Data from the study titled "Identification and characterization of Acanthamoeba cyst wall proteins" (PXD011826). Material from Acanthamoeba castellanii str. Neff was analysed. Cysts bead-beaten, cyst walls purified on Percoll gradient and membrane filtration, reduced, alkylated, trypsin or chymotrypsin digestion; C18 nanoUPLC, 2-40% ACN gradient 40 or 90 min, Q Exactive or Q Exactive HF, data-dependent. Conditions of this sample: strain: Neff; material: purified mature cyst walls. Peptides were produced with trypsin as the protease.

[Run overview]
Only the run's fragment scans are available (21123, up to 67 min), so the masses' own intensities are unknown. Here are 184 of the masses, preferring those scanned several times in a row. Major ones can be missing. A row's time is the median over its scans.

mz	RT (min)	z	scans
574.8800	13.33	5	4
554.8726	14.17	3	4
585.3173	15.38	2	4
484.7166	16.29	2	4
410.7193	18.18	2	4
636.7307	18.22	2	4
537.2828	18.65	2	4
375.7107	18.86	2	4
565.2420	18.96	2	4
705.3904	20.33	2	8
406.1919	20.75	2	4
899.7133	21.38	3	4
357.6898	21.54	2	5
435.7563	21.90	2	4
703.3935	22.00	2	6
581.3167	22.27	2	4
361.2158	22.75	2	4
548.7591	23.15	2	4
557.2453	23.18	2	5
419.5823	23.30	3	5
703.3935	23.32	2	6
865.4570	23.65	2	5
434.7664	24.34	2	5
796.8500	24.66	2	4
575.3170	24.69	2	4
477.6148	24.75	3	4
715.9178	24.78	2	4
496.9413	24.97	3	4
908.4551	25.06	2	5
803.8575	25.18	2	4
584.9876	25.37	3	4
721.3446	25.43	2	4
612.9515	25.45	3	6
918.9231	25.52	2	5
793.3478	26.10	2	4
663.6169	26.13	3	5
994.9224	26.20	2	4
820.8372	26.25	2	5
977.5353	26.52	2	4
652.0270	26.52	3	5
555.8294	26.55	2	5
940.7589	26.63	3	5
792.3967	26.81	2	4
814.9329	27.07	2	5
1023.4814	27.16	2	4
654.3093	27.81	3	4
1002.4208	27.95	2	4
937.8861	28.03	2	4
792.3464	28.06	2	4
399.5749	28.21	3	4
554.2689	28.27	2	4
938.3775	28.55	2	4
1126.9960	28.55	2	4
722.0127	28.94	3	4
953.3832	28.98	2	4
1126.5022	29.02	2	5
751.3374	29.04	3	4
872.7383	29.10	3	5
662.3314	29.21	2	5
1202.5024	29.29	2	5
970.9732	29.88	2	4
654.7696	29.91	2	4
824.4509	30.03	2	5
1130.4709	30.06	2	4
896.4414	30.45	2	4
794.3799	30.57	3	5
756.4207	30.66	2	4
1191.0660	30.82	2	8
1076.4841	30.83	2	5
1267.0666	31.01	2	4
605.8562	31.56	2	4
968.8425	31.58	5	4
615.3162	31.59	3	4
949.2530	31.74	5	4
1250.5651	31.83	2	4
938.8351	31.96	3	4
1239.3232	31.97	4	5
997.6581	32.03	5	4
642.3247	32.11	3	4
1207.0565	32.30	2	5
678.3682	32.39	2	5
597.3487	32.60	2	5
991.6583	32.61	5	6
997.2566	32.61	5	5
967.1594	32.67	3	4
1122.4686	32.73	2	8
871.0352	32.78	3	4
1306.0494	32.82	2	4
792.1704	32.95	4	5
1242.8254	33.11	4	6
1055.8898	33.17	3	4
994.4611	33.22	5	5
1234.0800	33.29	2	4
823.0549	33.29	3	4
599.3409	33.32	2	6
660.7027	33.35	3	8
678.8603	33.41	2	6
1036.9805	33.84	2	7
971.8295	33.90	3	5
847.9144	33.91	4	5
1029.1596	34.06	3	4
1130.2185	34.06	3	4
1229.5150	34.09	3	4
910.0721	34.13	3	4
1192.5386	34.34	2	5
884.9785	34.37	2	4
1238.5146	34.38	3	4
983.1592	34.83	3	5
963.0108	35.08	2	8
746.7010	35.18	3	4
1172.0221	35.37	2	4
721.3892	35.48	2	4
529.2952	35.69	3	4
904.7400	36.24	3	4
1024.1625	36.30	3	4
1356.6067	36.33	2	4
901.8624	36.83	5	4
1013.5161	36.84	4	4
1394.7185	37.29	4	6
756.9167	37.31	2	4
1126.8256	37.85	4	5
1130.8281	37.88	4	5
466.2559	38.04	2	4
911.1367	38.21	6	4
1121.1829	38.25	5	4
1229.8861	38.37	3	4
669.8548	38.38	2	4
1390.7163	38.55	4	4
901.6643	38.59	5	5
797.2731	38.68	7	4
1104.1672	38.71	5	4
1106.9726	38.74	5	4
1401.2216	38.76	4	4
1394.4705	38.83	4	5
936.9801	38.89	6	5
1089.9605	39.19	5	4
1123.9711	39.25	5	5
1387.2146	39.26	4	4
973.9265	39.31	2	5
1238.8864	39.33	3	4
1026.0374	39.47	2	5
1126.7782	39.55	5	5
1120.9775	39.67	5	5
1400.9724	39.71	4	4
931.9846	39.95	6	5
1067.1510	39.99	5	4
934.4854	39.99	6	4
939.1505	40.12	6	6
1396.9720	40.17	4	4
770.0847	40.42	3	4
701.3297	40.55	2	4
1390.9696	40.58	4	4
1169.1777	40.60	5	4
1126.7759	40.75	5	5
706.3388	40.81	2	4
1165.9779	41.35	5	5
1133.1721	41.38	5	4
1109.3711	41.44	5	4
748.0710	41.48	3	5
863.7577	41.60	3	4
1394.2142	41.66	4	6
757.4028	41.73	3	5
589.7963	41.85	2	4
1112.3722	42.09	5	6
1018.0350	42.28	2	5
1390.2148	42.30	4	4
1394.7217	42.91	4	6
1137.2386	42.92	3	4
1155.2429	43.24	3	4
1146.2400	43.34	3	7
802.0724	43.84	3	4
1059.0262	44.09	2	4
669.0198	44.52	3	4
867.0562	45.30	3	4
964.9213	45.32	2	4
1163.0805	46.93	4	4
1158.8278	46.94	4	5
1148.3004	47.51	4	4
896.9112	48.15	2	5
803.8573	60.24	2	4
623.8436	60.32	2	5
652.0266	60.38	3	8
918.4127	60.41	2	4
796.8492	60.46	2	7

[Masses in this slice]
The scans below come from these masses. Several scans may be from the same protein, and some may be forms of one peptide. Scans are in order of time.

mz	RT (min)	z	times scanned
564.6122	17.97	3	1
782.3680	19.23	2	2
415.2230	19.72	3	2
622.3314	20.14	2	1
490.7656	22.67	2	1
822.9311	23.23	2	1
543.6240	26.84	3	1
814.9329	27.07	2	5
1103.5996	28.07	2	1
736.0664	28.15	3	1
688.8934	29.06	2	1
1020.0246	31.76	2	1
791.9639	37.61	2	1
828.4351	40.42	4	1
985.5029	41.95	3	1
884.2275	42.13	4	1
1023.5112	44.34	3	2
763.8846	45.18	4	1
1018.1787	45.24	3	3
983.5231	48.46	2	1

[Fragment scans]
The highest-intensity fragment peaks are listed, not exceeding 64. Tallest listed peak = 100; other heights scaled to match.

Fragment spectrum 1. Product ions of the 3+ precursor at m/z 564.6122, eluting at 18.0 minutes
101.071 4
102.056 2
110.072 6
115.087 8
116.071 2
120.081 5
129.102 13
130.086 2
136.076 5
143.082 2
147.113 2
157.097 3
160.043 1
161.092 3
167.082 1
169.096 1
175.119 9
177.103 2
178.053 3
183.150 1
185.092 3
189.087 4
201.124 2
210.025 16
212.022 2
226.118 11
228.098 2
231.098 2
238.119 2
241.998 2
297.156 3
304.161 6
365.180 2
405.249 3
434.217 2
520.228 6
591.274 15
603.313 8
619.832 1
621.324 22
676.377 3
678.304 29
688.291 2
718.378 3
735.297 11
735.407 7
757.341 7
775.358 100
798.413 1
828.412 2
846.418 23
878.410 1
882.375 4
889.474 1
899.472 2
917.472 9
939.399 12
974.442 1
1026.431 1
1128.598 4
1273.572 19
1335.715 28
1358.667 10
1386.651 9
Candidate sequences:
1. KYLDTPQAPSASEER: 99%
Protein: Phosphoribosyltransferase (ACA1_155760, L8H1J0)
Labelled peaks: 175.119 [y1]; 304.161 [y2]; 591.274 [y5]; 678.304 [y6]; 775.358 [y7]; 405.249 [b3]; 621.324 [b5]; 718.378 [b6]; 917.472 [b8]; 757.341 [y7-H2O]; 603.313 [b5-H2O]; 889.474 [a8]; 846.418 [parent²⁺]; 157.097 [internal PS-CO]; 167.082 [internal PS-H2O]; 169.096 [internal AP]; 185.092 [internal PS]; 226.118 [internal PQ]; 297.156 [internal PQA]; 101.071 [imm Q]; 102.056 [imm E]; 136.076 [imm Y]

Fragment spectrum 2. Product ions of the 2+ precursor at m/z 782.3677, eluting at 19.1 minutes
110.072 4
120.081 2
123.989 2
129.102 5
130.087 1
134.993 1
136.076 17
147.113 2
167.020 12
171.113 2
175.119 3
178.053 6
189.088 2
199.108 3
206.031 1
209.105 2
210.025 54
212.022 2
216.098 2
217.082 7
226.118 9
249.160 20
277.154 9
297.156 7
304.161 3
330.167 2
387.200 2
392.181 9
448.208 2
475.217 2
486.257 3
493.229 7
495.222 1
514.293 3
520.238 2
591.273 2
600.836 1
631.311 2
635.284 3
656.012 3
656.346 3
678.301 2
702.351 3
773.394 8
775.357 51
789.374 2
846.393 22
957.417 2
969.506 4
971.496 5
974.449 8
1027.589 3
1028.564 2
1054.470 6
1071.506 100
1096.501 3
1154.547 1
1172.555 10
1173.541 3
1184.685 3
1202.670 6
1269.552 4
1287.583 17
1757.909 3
Compared with scan 1, the neutral mass is about 128.09 Da lighter. The peaks in common include scan 1's y1, y2, y5, y6 and y7. Moved by the same mass: that scan's b3 to 277.154 (b2 here), b5 to 493.229 (b4 here), b8 to 789.374 (b7 here).
Candidate sequences:
1. YLDTPQAPSASEER: 99%
Protein: Phosphoribosyltransferase (ACA1_155760, L8H1J0)
Labelled peaks: 175.119 [y1]; 304.161 [y2]; 520.238 [y4]; 591.273 [y5]; 678.301 [y6]; 775.357 [y7]; 846.393 [y8]; 974.449 [y9]; 1071.506 [y10]; 1172.555 [y11]; 1287.583 [y12]; 277.154 [b2]; 392.181 [b3]; 493.229 [b4]; 789.374 [b7]; 1054.470 [y10-NH3]; 1154.547 [y11-H2O]; 635.284 [y12-H2O²⁺]; 475.217 [b4-H2O]; 249.160 [a2]; 171.113 [internal TP-CO]; 189.088 [internal DT-CO]; 199.108 [internal TP]; 217.082 [internal DT]; 226.118 [internal PQ]; 297.156 [internal PQA]; 330.167 [internal LDT]; 136.076 [imm Y]

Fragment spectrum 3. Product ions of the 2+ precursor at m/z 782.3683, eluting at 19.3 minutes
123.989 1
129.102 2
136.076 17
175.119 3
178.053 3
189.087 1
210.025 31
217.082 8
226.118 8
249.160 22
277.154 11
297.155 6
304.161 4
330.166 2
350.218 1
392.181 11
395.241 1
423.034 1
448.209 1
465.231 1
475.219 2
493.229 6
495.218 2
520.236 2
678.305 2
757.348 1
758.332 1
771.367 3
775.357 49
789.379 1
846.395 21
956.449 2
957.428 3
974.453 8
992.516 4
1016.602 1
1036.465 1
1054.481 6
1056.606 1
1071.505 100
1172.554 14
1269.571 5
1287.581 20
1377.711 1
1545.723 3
Same precursor as scan 2 and at about the same time. Shared peaks include that scan's y4, y6, y7, y8, y9, y10, y11 and y12.
Candidate sequences:
1. YLDTPQAPSASEER: 99%
Protein: Phosphoribosyltransferase (ACA1_155760, L8H1J0)
Labelled peaks: 175.119 [y1]; 304.161 [y2]; 520.236 [y4]; 678.305 [y6]; 775.357 [y7]; 846.395 [y8]; 974.453 [y9]; 1071.505 [y10]; 1172.554 [y11]; 1287.581 [y12]; 277.154 [b2]; 392.181 [b3]; 493.229 [b4]; 789.379 [b7]; 757.348 [y7-H2O]; 758.332 [y7-NH3]; 957.428 [y9-NH3]; 1054.481 [y10-NH3]; 1269.571 [y12-H2O]; 475.219 [b4-H2O]; 771.367 [b7-H2O]; 249.160 [a2]; 465.231 [a4]; 189.087 [internal DT-CO]; 217.082 [internal DT]; 226.118 [internal PQ]; 297.155 [internal PQA]; 330.166 [internal LDT]; 136.076 [imm Y]

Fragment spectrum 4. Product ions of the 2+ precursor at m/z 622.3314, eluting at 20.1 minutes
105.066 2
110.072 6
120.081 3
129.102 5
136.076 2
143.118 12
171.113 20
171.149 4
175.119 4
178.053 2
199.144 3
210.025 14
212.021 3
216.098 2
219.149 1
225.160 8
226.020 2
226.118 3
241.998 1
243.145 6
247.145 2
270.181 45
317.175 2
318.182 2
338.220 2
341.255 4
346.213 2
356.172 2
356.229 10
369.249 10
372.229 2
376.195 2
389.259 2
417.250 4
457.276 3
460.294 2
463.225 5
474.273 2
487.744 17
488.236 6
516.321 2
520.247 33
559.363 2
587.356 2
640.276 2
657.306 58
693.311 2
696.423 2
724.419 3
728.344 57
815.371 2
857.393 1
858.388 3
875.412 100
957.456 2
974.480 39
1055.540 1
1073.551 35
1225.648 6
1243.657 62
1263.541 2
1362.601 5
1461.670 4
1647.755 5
Candidate sequences:
1. GIVVFAHGSGSGR: 99%
Protein: Phosphoribosyltransferase (ACA1_155760, L8H1J0)
Labelled peaks: 175.119 [y1]; 376.195 [y4]; 463.225 [y5]; 520.247 [y6]; 657.306 [y7]; 728.344 [y8]; 875.412 [y9]; 974.480 [y10]; 487.744 [y10²⁺]; 1073.551 [y11]; 171.113 [b2]; 270.181 [b3]; 369.249 [b4]; 516.321 [b5]; 587.356 [b6]; 724.419 [b7]; 640.276 [y7-NH3]; 857.393 [y9-H2O]; 858.388 [y9-NH3]; 957.456 [y10-NH3]; 1055.540 [y11-H2O]; 143.118 [a2]; 341.255 [a4]; 559.363 [a6]; 696.423 [a7]; 1243.657 [parent]; 171.149 [internal VV-CO]; 199.144 [internal VV]; 219.149 [internal VF-CO]; 247.145 [internal VF]; 318.182 [internal VFA]; 346.213 [internal VVF]; 356.172 [internal FAH]; 417.250 [internal VVFA]; 110.072 [imm H]; 120.081 [imm F]

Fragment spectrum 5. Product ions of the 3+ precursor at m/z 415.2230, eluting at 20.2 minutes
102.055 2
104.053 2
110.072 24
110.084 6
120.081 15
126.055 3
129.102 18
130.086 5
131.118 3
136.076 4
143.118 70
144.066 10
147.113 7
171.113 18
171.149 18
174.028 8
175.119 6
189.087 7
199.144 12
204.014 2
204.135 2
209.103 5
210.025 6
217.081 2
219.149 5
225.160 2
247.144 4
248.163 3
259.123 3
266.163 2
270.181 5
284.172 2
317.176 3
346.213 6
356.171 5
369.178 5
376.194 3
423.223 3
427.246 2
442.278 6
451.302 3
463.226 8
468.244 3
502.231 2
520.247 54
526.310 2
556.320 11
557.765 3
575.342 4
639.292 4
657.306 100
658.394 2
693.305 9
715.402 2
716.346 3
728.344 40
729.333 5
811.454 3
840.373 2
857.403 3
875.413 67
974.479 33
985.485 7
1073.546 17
Same neutral mass as scan 4, in a different charge state and at about the same time. Recurring here: that scan's y4, y5, y6, y7, y8, y9, y10 and y11.
Candidate sequences:
1. GIVVFAHGSGSGR: 99%
Protein: Phosphoribosyltransferase (ACA1_155760, L8H1J0)
Labelled peaks: 175.119 [y1]; 376.194 [y4]; 463.226 [y5]; 520.247 [y6]; 657.306 [y7]; 728.344 [y8]; 875.413 [y9]; 974.479 [y10]; 1073.546 [y11]; 171.113 [b2]; 270.181 [b3]; 639.292 [y7-H2O]; 857.403 [y9-H2O]; 143.118 [a2]; 171.149 [internal VV-CO]; 199.144 [internal VV]; 209.103 [internal AH]; 219.149 [internal VF-CO]; 247.144 [internal VF]; 346.213 [internal VVF]; 356.171 [internal FAH]; 110.072 [imm H]; 120.081 [imm F]

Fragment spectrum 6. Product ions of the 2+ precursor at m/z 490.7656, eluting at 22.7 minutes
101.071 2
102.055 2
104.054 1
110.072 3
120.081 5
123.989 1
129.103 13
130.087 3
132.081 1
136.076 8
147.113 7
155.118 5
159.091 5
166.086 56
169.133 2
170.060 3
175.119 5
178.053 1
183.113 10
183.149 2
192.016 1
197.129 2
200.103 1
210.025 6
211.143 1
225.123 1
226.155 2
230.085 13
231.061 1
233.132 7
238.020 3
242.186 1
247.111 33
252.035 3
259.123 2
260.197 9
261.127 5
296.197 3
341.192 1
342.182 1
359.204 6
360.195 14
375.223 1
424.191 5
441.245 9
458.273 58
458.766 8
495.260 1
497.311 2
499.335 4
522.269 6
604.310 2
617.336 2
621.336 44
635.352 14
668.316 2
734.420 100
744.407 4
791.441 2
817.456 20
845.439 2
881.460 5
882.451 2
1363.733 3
Candidate sequences:
1. VM[Oxidation]LYPSRV: 99%
Protein: Ribosomal protein L35Ae, putative (ACA1_038130, L8GLP8)
Labelled peaks: 458.273 [y4]; 621.336 [y5]; 734.420 [y6]; 881.460 [y7]; 247.111 [b2]; 360.195 [b3]; 441.245 [y4-NH3]; 604.310 [y5-NH3]; 359.204 [y6-NH3²⁺]; 817.456 [y7-CH4SO]; 183.113 [b2-CH4SO]; 296.197 [b3-CH4SO]; 342.182 [b3-H2O]; 845.439 [b7-H2O]; 458.766 [parent-CH4SO²⁺]; 233.132 [internal M[Oxidation]L-CO]; 261.127 [internal M[Oxidation]L]; 341.192 [internal PSR]; 424.191 [internal M[Oxidation]LY]; 104.054 [imm M]; 136.076 [imm Y]

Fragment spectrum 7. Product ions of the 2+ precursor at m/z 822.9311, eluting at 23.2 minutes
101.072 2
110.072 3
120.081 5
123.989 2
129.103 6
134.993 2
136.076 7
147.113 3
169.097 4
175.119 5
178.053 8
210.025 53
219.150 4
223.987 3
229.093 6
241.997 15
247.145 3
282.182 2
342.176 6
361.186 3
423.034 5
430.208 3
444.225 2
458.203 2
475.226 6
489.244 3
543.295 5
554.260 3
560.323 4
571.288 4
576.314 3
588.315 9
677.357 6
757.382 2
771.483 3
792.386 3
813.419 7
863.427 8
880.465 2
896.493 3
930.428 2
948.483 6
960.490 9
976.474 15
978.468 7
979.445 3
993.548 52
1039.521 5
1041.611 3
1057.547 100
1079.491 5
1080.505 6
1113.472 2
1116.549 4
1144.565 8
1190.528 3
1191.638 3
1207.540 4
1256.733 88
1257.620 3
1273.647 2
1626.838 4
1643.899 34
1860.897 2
Candidate sequences:
1. FVNNLPPQAM[Oxidation]GATLR: 99%
Protein: Ribosomal protein L35Ae, putative (ACA1_038130, L8GLP8)
Labelled peaks: 175.119 [y1]; 960.490 [y9]; 1057.547 [y10]; 247.145 [b2]; 361.186 [b3]; 475.226 [b4]; 588.315 [b5]; 896.493 [y9-CH4SO]; 993.548 [y10-CH4SO]; 1039.521 [y10-H2O]; 458.203 [b4-NH3]; 571.288 [b5-NH3]; 219.150 [a2]; 342.176 [internal NNL]; 101.072 [imm Q]; 120.081 [imm F]

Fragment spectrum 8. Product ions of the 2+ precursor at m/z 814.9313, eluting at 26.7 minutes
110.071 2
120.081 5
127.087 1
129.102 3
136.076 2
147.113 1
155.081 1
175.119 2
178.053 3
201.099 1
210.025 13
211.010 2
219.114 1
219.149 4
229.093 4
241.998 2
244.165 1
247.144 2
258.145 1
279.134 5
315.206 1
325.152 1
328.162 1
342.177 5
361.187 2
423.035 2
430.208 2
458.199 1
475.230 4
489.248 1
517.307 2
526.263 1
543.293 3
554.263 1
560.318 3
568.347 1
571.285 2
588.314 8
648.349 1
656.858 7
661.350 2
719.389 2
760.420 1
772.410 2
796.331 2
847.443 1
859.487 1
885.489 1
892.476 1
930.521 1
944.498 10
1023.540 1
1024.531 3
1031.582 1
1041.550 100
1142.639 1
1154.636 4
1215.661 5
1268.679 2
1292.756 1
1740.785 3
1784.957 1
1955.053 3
Compared with scan 7, the neutral mass is about 16.00 Da lighter. The peaks in common include scan 7's b2, b3, b4, b5 and y1. Moved by the same mass: that scan's y9 to 944.498, y10 to 1041.550.
Candidate sequences:
1. FVNNLPPQAMGATLR: 99%
Protein: Ribosomal protein L35Ae, putative (ACA1_038130, L8GLP8)
Labelled peaks: 175.119 [y1]; 517.307 [y5]; 648.349 [y6]; 719.389 [y7]; 847.443 [y8]; 944.498 [y9]; 1041.550 [y10]; 1154.636 [y11]; 1268.679 [y12]; 247.144 [b2]; 361.187 [b3]; 475.230 [b4]; 588.314 [b5]; 1023.540 [y10-H2O]; 1024.531 [y10-NH3]; 458.199 [b4-NH3]; 571.285 [b5-NH3]; 219.149 [a2]; 560.318 [a5]; 201.099 [internal NN-CO]; 229.093 [internal NN]; 328.162 [internal VNN]; 342.177 [internal NNL]; 120.081 [imm F]

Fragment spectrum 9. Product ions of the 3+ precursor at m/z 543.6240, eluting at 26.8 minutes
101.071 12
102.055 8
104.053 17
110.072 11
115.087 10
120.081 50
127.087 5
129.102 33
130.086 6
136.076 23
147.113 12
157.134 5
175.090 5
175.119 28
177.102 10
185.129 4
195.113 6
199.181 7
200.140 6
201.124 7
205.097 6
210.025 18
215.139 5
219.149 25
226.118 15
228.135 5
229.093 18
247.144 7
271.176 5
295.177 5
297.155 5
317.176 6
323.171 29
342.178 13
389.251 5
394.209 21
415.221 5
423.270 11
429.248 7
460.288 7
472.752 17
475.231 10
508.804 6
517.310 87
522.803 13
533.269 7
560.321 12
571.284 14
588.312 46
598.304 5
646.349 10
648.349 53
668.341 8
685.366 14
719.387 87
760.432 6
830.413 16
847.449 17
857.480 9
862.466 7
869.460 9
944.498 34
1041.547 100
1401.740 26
Same neutral mass as scan 8, in a different charge state and at about the same time. Shared peaks include that scan's b5, y1, y5, y6, y7, y8, y9 and y10.
Candidate sequences:
1. FVNNLPPQAMGATLR: 99%
Protein: Ribosomal protein L35Ae, putative (ACA1_038130, L8GLP8)
Labelled peaks: 175.119 [y1]; 389.251 [y3]; 460.288 [y4]; 517.310 [y5]; 648.349 [y6]; 719.387 [y7]; 847.449 [y8]; 944.498 [y9]; 472.752 [y9²⁺]; 1041.547 [y10]; 247.144 [b2]; 475.231 [b4]; 588.312 [b5]; 685.366 [b6]; 271.176 [y2-NH3]; 830.413 [y8-NH3]; 415.221 [y8-H2O²⁺]; 571.284 [b5-NH3]; 668.341 [b6-NH3]; 219.149 [a2]; 560.321 [a5]; 195.113 [internal PP]; 200.140 [internal NL-CO]; 215.139 [internal TL]; 226.118 [internal PQ]; 228.135 [internal NL]; 229.093 [internal NN]; 297.155 [internal PQA]; 323.171 [internal PPQ]; 342.178 [internal NNL]; 394.209 [internal PPQA]; 101.071 [imm Q]; 104.053 [imm M]; 120.081 [imm F]

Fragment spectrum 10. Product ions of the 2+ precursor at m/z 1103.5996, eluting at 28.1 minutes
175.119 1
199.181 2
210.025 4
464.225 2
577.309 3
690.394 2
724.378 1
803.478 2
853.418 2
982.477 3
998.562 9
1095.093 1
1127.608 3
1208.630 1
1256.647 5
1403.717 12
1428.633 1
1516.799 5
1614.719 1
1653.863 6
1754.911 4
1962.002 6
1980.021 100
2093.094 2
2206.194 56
Candidate sequences:
1. IIPGATHLFEEPGKLEEVAR: 99%
Protein: Phosphoribosyltransferase (ACA1_155760, L8H1J0)
Labelled peaks: 175.119 [y1]; 998.562 [y9]; 1127.608 [y10]; 1256.647 [y11]; 1403.717 [y12]; 1516.799 [y13]; 1653.863 [y14]; 1754.911 [y15]; 1980.021 [y18]; 2093.094 [y19]; 690.394 [b7]; 803.478 [b8]; 1208.630 [b11]; 1962.002 [y18-H2O]; 199.181 [a2]; 1095.093 [parent-NH3²⁺]; 2206.194 [parent]; 464.225 [internal PGATH]; 577.309 [internal PGATHL]

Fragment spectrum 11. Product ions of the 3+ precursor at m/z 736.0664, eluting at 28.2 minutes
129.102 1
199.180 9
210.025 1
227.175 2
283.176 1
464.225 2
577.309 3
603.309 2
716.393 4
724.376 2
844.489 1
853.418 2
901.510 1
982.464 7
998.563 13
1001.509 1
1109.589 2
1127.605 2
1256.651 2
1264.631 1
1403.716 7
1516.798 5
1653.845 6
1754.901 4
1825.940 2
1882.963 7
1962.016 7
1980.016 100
The same neutral mass as scan 10, in a different charge state and at about the same time. The peaks in common include scan 10's y9, y10, y11, y12, y13, y14, y15 and y18.
Candidate sequences:
1. IIPGATHLFEEPGKLEEVAR: 99%
Protein: Phosphoribosyltransferase (ACA1_155760, L8H1J0)
Labelled peaks: 603.309 [y5]; 716.393 [y6]; 844.489 [y7]; 901.510 [y8]; 998.563 [y9]; 1127.605 [y10]; 1256.651 [y11]; 1403.716 [y12]; 1516.798 [y13]; 1653.845 [y14]; 1754.901 [y15]; 1825.940 [y16]; 1882.963 [y17]; 1980.016 [y18]; 227.175 [b2]; 1109.589 [y10-H2O]; 1962.016 [y18-H2O]; 199.180 [a2]; 283.176 [internal PGK]; 464.225 [internal PGATH]; 577.309 [internal PGATHL]

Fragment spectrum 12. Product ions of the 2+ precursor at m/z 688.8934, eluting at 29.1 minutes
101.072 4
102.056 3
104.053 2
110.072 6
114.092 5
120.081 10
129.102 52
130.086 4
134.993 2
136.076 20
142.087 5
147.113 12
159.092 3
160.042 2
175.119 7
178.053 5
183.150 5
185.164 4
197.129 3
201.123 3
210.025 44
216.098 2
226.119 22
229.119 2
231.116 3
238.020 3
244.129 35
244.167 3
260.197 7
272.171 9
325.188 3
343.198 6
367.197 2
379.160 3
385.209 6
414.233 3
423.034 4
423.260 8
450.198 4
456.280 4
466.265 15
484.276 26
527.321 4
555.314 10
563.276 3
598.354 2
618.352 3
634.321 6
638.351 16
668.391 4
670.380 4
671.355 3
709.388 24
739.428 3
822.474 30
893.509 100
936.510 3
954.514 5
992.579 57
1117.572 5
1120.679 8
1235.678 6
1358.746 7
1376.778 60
Candidate sequences:
1. [Acetyl]-VDKVALASQYIK: 99%
Protein: SnoaL-like domain-containing protein (ACA1_175430, L8HJK2)
Labelled peaks: 147.113 [y1]; 260.197 [y2]; 423.260 [y3]; 638.351 [y5]; 709.388 [y6]; 822.474 [y7]; 893.509 [y8]; 992.579 [y9]; 1120.679 [y10]; 618.352 [y11²⁺]; 142.087 [b1]; 385.209 [b3]; 484.276 [b4]; 555.314 [b5]; 739.428 [b7]; 129.102 [y1-H2O]; 130.086 [y1-NH3]; 367.197 [b3-H2O]; 466.265 [b4-H2O]; 936.510 [b9-H2O]; 114.092 [a1]; 229.119 [a2]; 456.280 [a4]; 527.321 [a5]; 1376.778 [parent]; 216.098 [internal SQ]; 244.129 [internal DK]; 343.198 [internal DKV]; 379.160 [internal SQY]; 414.233 [internal DKVA]; 450.198 [internal ASQY]; 101.072 [imm Q]; 136.076 [imm Y]

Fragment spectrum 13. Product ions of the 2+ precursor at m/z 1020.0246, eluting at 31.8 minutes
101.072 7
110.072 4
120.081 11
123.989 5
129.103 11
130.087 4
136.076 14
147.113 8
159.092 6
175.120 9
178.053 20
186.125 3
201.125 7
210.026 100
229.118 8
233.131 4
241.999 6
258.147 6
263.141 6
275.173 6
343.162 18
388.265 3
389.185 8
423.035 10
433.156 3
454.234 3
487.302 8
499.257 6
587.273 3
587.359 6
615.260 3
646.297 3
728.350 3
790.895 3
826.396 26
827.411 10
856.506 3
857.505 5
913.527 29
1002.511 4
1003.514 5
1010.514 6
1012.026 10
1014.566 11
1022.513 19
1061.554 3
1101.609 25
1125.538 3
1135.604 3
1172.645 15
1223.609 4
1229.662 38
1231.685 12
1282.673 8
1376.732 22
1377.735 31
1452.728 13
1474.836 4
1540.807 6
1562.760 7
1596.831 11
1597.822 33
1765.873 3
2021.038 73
Candidate sequences:
1. DLNVGYFGASTGGGAAIVAAAR isolated at M+1: 99%
Protein: Phosphoribosyltransferase (ACA1_155760, L8H1J0)
Labelled peaks: 175.120 [y1]; 487.302 [y5]; 856.506 [y10]; 913.527 [y11]; 1014.566 [y12]; 1101.609 [y13]; 1172.645 [y14]; 1229.662 [y15]; 1376.732 [y16]; 1596.831 [y18]; 229.118 [b2]; 343.162 [b3]; 499.257 [b5]; 1125.538 [b11]; 201.125 [a2]; 1010.514 [parent-H2O²⁺]; 120.081 [imm F]; 136.076 [imm Y]; 857.505 [y10 M+1]; 1377.735 [y16 M+1]; 1597.822 [y18 M+1]

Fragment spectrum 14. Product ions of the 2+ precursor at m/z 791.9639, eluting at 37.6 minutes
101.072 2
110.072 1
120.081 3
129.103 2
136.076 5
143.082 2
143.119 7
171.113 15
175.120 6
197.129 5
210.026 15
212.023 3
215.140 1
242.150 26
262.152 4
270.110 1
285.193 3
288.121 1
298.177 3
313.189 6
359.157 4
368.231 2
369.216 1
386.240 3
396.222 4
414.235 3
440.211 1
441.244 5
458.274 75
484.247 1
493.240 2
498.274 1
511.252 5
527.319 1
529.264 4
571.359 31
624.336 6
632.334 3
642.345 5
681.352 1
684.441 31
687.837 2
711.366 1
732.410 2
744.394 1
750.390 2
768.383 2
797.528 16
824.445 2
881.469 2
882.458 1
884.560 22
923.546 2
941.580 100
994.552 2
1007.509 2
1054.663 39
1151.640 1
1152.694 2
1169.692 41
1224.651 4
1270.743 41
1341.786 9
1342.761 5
Candidate sequences:
1. GLAATDLGSLLLPVSR: 99%
Protein: CBS domain containing protein (ACA1_365870, L8GPD8)
Labelled peaks: 175.120 [y1]; 262.152 [y2]; 458.274 [y4]; 571.359 [y5]; 684.441 [y6]; 797.528 [y7]; 884.560 [y8]; 941.580 [y9]; 1054.663 [y10]; 1169.692 [y11]; 1270.743 [y12]; 1341.786 [y13]; 171.113 [b2]; 242.150 [b3]; 313.189 [b4]; 414.235 [b5]; 529.264 [b6]; 642.345 [b7]; 441.244 [y4-NH3]; 396.222 [b5-H2O]; 511.252 [b6-H2O]; 624.336 [b7-H2O]; 681.352 [b8-H2O]; 768.383 [b9-H2O]; 881.469 [b10-H2O]; 994.552 [b11-H2O]; 143.119 [a2]; 285.193 [a4]; 386.240 [a5]; 143.082 [internal AA]; 197.129 [internal PV]; 270.110 [internal ATD-H2O]; 288.121 [internal ATD]; 359.157 [internal AATD]

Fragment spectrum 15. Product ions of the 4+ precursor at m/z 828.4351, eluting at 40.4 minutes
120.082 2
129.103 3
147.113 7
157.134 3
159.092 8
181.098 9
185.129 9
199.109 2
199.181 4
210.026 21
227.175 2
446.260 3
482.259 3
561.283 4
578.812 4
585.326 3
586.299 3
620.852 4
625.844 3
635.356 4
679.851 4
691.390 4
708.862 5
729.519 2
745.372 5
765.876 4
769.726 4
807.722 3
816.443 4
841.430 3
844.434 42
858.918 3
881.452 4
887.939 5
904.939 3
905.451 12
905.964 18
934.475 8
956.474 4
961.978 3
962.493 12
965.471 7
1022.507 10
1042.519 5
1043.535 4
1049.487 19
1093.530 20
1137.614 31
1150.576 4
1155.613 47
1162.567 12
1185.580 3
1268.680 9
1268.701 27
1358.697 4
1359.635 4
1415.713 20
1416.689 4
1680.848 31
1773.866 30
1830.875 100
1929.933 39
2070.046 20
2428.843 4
Candidate sequences:
1. SLRDC[Carbamidomethyl]IVPTLLLVGGWDGPVIDMNKDALDK: 99%
Protein: Phosphoribosyltransferase (ACA1_155760, L8H1J0)
Labelled peaks: 147.113 [y1]; 446.260 [y4]; 561.283 [y5]; 934.475 [y8]; 1049.487 [y9]; 1162.567 [y10]; 1358.697 [y12]; 679.851 [y12²⁺]; 1415.713 [y13]; 765.876 [y14²⁺]; 858.918 [y15²⁺]; 1773.866 [y16]; 1830.875 [y17]; 1929.933 [y18]; 965.471 [y18²⁺]; 745.372 [b6]; 844.434 [b7]; 1042.519 [b9]; 1155.613 [b10]; 1268.701 [b11]; 691.390 [b12²⁺]; 129.103 [y1-H2O]; 956.474 [y18-H2O²⁺]; 1137.614 [b10-H2O]; 625.844 [b11-H2O²⁺]; 816.443 [a7]; 157.134 [internal AL-CO]; 181.098 [internal PT-H2O]; 185.129 [internal AL]; 199.109 [internal PT]; 199.181 [internal LL-CO]; 227.175 [internal LL]; 159.092 [imm W]

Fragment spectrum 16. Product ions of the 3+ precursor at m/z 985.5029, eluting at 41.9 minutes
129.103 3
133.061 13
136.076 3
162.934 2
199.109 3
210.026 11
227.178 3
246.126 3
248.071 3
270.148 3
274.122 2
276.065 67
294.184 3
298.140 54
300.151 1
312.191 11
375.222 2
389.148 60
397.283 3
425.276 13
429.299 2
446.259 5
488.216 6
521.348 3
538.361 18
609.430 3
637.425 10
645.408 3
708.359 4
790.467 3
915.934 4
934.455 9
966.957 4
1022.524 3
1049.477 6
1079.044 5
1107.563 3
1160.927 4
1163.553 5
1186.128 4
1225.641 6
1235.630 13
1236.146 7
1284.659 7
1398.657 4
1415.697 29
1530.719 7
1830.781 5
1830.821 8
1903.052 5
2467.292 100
Against scan 15, this peptide measures about 356.22 Da lighter. The peaks in common include scan 15's y4, y8, y9 and y13. Moved by the same mass: scan 15's b6 to 389.148 (b3 here), b7 to 488.216 (b4 here).
Candidate sequences:
1. DC[Carbamidomethyl]IVPTLLLVGGWDGPVIDMNKDALDK: 90%
Protein: Phosphoribosyltransferase (ACA1_155760, L8H1J0)
Labelled peaks: 375.222 [y3]; 446.259 [y4]; 934.455 [y8]; 1049.477 [y9]; 1415.697 [y13]; 708.359 [y13²⁺]; 1530.719 [y14]; 915.934 [y17²⁺]; 2467.292 [y23]; 276.065 [b2]; 389.148 [b3]; 488.216 [b4]; 129.103 [y1-H2O]; 1225.641 [y23-NH3²⁺]; 248.071 [a2]; 246.126 [internal C[Carbamidomethyl]I-CO]; 274.122 [internal C[Carbamidomethyl]I]; 312.191 [internal PTL]; 425.276 [internal PTLL]; 538.361 [internal PTLLL]; 637.425 [internal PTLLLV]

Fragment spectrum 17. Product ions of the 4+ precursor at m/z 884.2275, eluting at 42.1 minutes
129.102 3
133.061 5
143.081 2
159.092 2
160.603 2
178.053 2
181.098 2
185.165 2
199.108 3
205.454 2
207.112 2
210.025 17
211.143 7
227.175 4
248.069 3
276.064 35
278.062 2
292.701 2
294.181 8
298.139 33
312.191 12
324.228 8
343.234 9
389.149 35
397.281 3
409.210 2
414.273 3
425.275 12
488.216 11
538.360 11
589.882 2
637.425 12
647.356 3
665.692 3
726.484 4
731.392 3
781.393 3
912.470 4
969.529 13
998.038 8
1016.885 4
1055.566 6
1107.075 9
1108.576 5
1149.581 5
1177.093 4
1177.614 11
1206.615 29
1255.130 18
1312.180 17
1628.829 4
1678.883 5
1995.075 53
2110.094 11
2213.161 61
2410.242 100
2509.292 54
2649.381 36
Compared with scan 16, the neutral mass is about 579.39 Da heavier. The peaks in common include scan 16's b2, b3 and b4. Moved by the same mass, divided by the ion's charge: scan 16's y13 to 1995.075 (y19 here), y13²⁺ to 998.038 (y19²⁺ here), y14 to 2110.094 (y20 here).
Candidate sequences:
1. DC[Carbamidomethyl]IVPTLLLVGGWDGPVIDMNKDALDKLAAPVK: 90%
Protein: Phosphoribosyltransferase (ACA1_155760, L8H1J0)
Labelled peaks: 343.234 [y3]; 414.273 [y4]; 726.484 [y7]; 969.529 [y18²⁺]; 1995.075 [y19]; 998.038 [y19²⁺]; 665.692 [y19³⁺]; 2110.094 [y20]; 1055.566 [y20²⁺]; 1177.093 [y22²⁺]; 2410.242 [y23]; 276.064 [b2]; 389.149 [b3]; 488.216 [b4]; 912.470 [b8]; 2509.292 [b23]; 1255.130 [b23²⁺]; 129.102 [y1-H2O]; 781.393 [b7-H2O]; 248.069 [a2]; 143.081 [internal AA]; 181.098 [internal PT-H2O]; 199.108 [internal PT]; 227.175 [internal LL]; 294.181 [internal PTL-H2O]; 312.191 [internal PTL]; 425.275 [internal PTLL]; 538.360 [internal PTLLL]; 637.425 [internal PTLLLV]; 159.092 [imm W]

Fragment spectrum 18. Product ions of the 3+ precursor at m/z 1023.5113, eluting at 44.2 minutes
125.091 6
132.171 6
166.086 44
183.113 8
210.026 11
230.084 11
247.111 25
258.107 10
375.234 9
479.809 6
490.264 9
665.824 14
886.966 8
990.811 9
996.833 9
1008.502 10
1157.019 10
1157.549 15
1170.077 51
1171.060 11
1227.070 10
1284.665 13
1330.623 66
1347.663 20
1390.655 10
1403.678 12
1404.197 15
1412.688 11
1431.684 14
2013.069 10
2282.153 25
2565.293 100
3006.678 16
Candidate sequences:
1. VM[Oxidation]QEGGLGTFLFDLLTPKEEEIDDVTR: 90%
Protein: Phosphoribosyltransferase (ACA1_155760, L8H1J0)
Labelled peaks: 375.234 [y3]; 490.264 [y4]; 1330.623 [y11]; 665.824 [y11²⁺]; 1431.684 [y12]; 886.966 [y15²⁺]; 2565.293 [y23]; 247.111 [b2]; 1347.663 [b24²⁺]; 1008.502 [y17-NH3²⁺]; 183.113 [b2-CH4SO]; 258.107 [internal QE]

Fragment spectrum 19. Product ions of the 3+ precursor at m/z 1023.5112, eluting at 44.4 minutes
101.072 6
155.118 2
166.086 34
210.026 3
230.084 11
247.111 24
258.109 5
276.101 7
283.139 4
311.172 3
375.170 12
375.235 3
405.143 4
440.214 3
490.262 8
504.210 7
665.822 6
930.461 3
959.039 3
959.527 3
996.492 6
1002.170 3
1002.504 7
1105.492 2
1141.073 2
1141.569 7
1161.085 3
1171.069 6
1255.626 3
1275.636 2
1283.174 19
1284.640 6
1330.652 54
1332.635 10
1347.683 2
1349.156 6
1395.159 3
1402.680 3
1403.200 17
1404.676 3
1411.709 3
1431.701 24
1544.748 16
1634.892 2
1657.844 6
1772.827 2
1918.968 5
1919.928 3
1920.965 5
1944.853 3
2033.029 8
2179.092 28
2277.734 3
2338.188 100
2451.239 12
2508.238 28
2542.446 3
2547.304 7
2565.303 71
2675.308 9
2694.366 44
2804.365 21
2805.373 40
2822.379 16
The same precursor as scan 18 and at about the same time. Shared peaks include that scan's b2, y3, y4, y11, y11²⁺, y12 and y23.
Candidate sequences:
1. VM[Oxidation]QEGGLGTFLFDLLTPKEEEIDDVTR: 99%
Protein: Phosphoribosyltransferase (ACA1_155760, L8H1J0)
Labelled peaks: 375.235 [y3]; 490.262 [y4]; 1105.492 [y9]; 1330.652 [y11]; 665.822 [y11²⁺]; 1431.701 [y12]; 1657.844 [y14]; 1919.928 [y16]; 2033.029 [y17]; 1141.073 [y19²⁺]; 2338.188 [y20]; 2451.239 [y21]; 2508.238 [y22]; 2565.303 [y23]; 1283.174 [y23²⁺]; 2694.366 [y24]; 1347.683 [y24²⁺]; 2822.379 [y25]; 1411.709 [y25²⁺]; 247.111 [b2]; 375.170 [b3]; 504.210 [b4]; 1161.085 [y20-NH3²⁺]; 2547.304 [y23-H2O]; 2804.365 [y25-H2O]; 2805.373 [y25-NH3]; 1402.680 [y25-H2O²⁺]; 1403.200 [y25-NH3²⁺]; 311.172 [b3-CH4SO]; 440.214 [b4-CH4SO]; 1002.170 [parent-CH4SO³⁺]; 258.109 [internal QE]; 276.101 [internal M[Oxidation]Q]; 405.143 [internal M[Oxidation]QE]; 101.072 [imm Q]; 1002.504 [parent-CH4SO³⁺ M+1]

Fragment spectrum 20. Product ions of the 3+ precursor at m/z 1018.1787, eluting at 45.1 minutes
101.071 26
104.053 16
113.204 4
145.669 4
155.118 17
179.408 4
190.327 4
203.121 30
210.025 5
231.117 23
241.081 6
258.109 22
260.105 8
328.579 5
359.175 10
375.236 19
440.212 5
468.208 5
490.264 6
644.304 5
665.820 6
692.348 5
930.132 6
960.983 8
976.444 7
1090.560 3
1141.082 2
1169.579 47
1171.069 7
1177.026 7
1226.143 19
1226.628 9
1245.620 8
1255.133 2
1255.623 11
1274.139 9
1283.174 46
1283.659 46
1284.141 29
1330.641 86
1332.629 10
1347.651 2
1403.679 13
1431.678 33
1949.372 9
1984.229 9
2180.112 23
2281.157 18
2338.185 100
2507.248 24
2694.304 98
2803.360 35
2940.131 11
Compared with scan 19, this peptide measures about 16.00 Da lighter. The peaks in common include that scan's y3, y4, y11, y11²⁺, y12, y19²⁺, y20 and y23²⁺. Shifted by that mass: scan 19's b2 to 231.117, b3 to 359.175.
Candidate sequences:
1. VMQEGGLGTFLFDLLTPKEEEIDDVTR: 90%
Protein: Phosphoribosyltransferase (ACA1_155760, L8H1J0)
Labelled peaks: 375.236 [y3]; 490.264 [y4]; 976.444 [y8]; 1330.641 [y11]; 665.820 [y11²⁺]; 1431.678 [y12]; 2180.112 [y18]; 1090.560 [y18²⁺]; 2281.157 [y19]; 1141.082 [y19²⁺]; 2338.185 [y20]; 1169.579 [y20²⁺]; 1226.143 [y21²⁺]; 1283.174 [y23²⁺]; 2694.304 [y24]; 231.117 [b2]; 359.175 [b3]; 1245.620 [y22-H2O²⁺]; 1274.139 [y23-H2O²⁺]; 203.121 [a2]; 258.109 [internal QE]; 260.105 [internal MQ]; 101.071 [imm Q]; 104.053 [imm M]

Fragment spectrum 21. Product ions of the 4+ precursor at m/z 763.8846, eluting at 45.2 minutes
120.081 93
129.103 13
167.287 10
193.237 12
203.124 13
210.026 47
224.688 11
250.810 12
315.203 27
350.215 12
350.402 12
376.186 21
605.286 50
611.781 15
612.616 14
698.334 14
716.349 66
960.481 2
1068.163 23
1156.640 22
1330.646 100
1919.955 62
Candidate sequences:
1. VMQEGGLGTFLFDLLTPKEEEIDDVTR: 60%
Protein: Phosphoribosyltransferase (ACA1_155760, L8H1J0), if the peptide is right
Labelled peaks: 605.286 [y5]; 1330.646 [y11]; 716.349 [y12²⁺]; 1919.955 [y16]; 960.481 [y16²⁺]; 203.124 [a2]; 376.186 [internal LFD]; 120.081 [imm F]

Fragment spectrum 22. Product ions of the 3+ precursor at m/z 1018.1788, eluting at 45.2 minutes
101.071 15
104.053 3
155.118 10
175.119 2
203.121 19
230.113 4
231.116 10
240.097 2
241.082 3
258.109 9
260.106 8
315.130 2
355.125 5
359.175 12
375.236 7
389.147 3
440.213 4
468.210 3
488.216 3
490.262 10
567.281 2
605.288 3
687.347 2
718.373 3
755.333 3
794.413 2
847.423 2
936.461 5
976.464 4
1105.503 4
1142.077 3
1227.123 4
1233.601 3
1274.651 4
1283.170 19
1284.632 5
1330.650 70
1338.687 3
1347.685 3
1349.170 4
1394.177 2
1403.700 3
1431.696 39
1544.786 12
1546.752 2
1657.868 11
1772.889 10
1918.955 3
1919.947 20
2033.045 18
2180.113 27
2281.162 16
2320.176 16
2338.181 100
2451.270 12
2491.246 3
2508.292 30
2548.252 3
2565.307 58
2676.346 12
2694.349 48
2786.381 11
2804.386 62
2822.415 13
The same precursor as scan 20 and at about the same time. Recurring here: that scan's y8, y11, y12, y18, y19, y20, y23²⁺ and y24.
Candidate sequences:
1. VMQEGGLGTFLFDLLTPKEEEIDDVTR: 99%
Protein: Phosphoribosyltransferase (ACA1_155760, L8H1J0)
Labelled peaks: 175.119 [y1]; 375.236 [y3]; 490.262 [y4]; 605.288 [y5]; 718.373 [y6]; 847.423 [y7]; 976.464 [y8]; 1105.503 [y9]; 1233.601 [y10]; 1330.650 [y11]; 1431.696 [y12]; 1544.786 [y13]; 1657.868 [y14]; 1772.889 [y15]; 1919.947 [y16]; 2033.045 [y17]; 2180.113 [y18]; 2281.162 [y19]; 2338.181 [y20]; 2451.270 [y21]; 2508.292 [y22]; 2565.307 [y23]; 1283.170 [y23²⁺]; 2694.349 [y24]; 1347.685 [y24²⁺]; 2822.415 [y25]; 231.116 [b2]; 359.175 [b3]; 488.216 [b4]; 2320.176 [y20-H2O]; 2491.246 [y22-NH3]; 1274.651 [y23-NH3²⁺]; 2676.346 [y24-H2O]; 2804.386 [y25-H2O]; 755.333 [b8-NH3]; 203.121 [a2]; 230.113 [internal QE-CO]; 240.097 [internal QE-H2O]; 258.109 [internal QE]; 260.106 [internal MQ]; 315.130 [internal QEG]; 389.147 [internal MQE]; 101.071 [imm Q]; 104.053 [imm M]

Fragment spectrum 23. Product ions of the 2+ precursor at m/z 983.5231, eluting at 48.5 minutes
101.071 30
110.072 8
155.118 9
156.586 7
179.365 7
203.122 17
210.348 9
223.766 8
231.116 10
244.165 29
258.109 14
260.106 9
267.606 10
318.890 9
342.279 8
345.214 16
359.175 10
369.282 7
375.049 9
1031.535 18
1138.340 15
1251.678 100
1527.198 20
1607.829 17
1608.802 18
Against scan 20, this peptide measures about 1086.48 Da lighter. Shared peaks include that scan's b2 and b3. Moved by the same mass: scan 20's y11 to 244.165 (y2 here).
Candidate sequences:
1. VMQEGGLGTFLFDLLTPK: 90%
Protein: Phosphoribosyltransferase (ACA1_155760, L8H1J0)
Labelled peaks: 244.165 [y2]; 345.214 [y3]; 231.116 [b2]; 359.175 [b3]; 203.122 [a2]; 258.109 [internal QE]; 260.106 [internal MQ]; 101.071 [imm Q]

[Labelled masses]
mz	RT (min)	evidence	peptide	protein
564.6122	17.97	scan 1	KYLDTPQAPSASEER	Phosphoribosyltransferase (L8H1J0)
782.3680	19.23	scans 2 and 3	YLDTPQAPSASEER	Phosphoribosyltransferase (L8H1J0)
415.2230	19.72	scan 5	GIVVFAHGSGSGR	Phosphoribosyltransferase (L8H1J0)
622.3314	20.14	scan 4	GIVVFAHGSGSGR	Phosphoribosyltransferase (L8H1J0)
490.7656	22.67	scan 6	VM[Oxidation]LYPSRV	Ribosomal protein L35Ae, putative (L8GLP8)
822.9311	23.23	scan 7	FVNNLPPQAM[Oxidation]GATLR	Ribosomal protein L35Ae, putative (L8GLP8)
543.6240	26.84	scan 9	FVNNLPPQAMGATLR	Ribosomal protein L35Ae, putative (L8GLP8)
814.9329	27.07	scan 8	FVNNLPPQAMGATLR	Ribosomal protein L35Ae, putative (L8GLP8)
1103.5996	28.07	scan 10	IIPGATHLFEEPGKLEEVAR	Phosphoribosyltransferase (L8H1J0)
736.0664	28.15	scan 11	IIPGATHLFEEPGKLEEVAR	Phosphoribosyltransferase (L8H1J0)
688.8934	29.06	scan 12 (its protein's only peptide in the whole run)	[Acetyl]-VDKVALASQYIK	SnoaL-like domain-containing protein (L8HJK2) (rests on one peptide)
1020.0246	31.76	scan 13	DLNVGYFGASTGGGAAIVAAAR isolated at M+1	Phosphoribosyltransferase (L8H1J0)
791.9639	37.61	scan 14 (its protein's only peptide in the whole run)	GLAATDLGSLLLPVSR	CBS domain containing protein (L8GPD8) (rests on one peptide)
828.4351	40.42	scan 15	SLRDC[Carbamidomethyl]IVPTLLLVGGWDGPVIDMNKDALDK	Phosphoribosyltransferase (L8H1J0)
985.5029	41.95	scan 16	DC[Carbamidomethyl]IVPTLLLVGGWDGPVIDMNKDALDK	Phosphoribosyltransferase (L8H1J0)
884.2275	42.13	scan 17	DC[Carbamidomethyl]IVPTLLLVGGWDGPVIDMNKDALDKLAAPVK	Phosphoribosyltransferase (L8H1J0)
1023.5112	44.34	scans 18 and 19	VM[Oxidation]QEGGLGTFLFDLLTPKEEEIDDVTR	Phosphoribosyltransferase (L8H1J0)
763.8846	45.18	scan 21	VMQEGGLGTFLFDLLTPKEEEIDDVTR (uncertain)	Phosphoribosyltransferase (L8H1J0), if the peptide is right
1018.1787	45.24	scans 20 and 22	VMQEGGLGTFLFDLLTPKEEEIDDVTR	Phosphoribosyltransferase (L8H1J0)
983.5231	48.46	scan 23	VMQEGGLGTFLFDLLTPK	Phosphoribosyltransferase (L8H1J0)

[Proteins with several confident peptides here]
- Scans 1, 2, 3, 4, 5, 10, 11, 13, 15, 16, 17, 18, 19, 20, 22 and 23: 10 peptides of Phosphoribosyltransferase (ACA1_155760, L8H1J0). These scans cover residues 27-39, 46-72, 100-121, 144-179, 183-202 and 210-224 of its 224 residues. Scan 21 may belong here too.
- Scans 6, 7, 8 and 9: 2 peptides of Ribosomal protein L35Ae, putative (ACA1_038130, L8GLP8). These scans cover residues 86-108 of its 108 residues.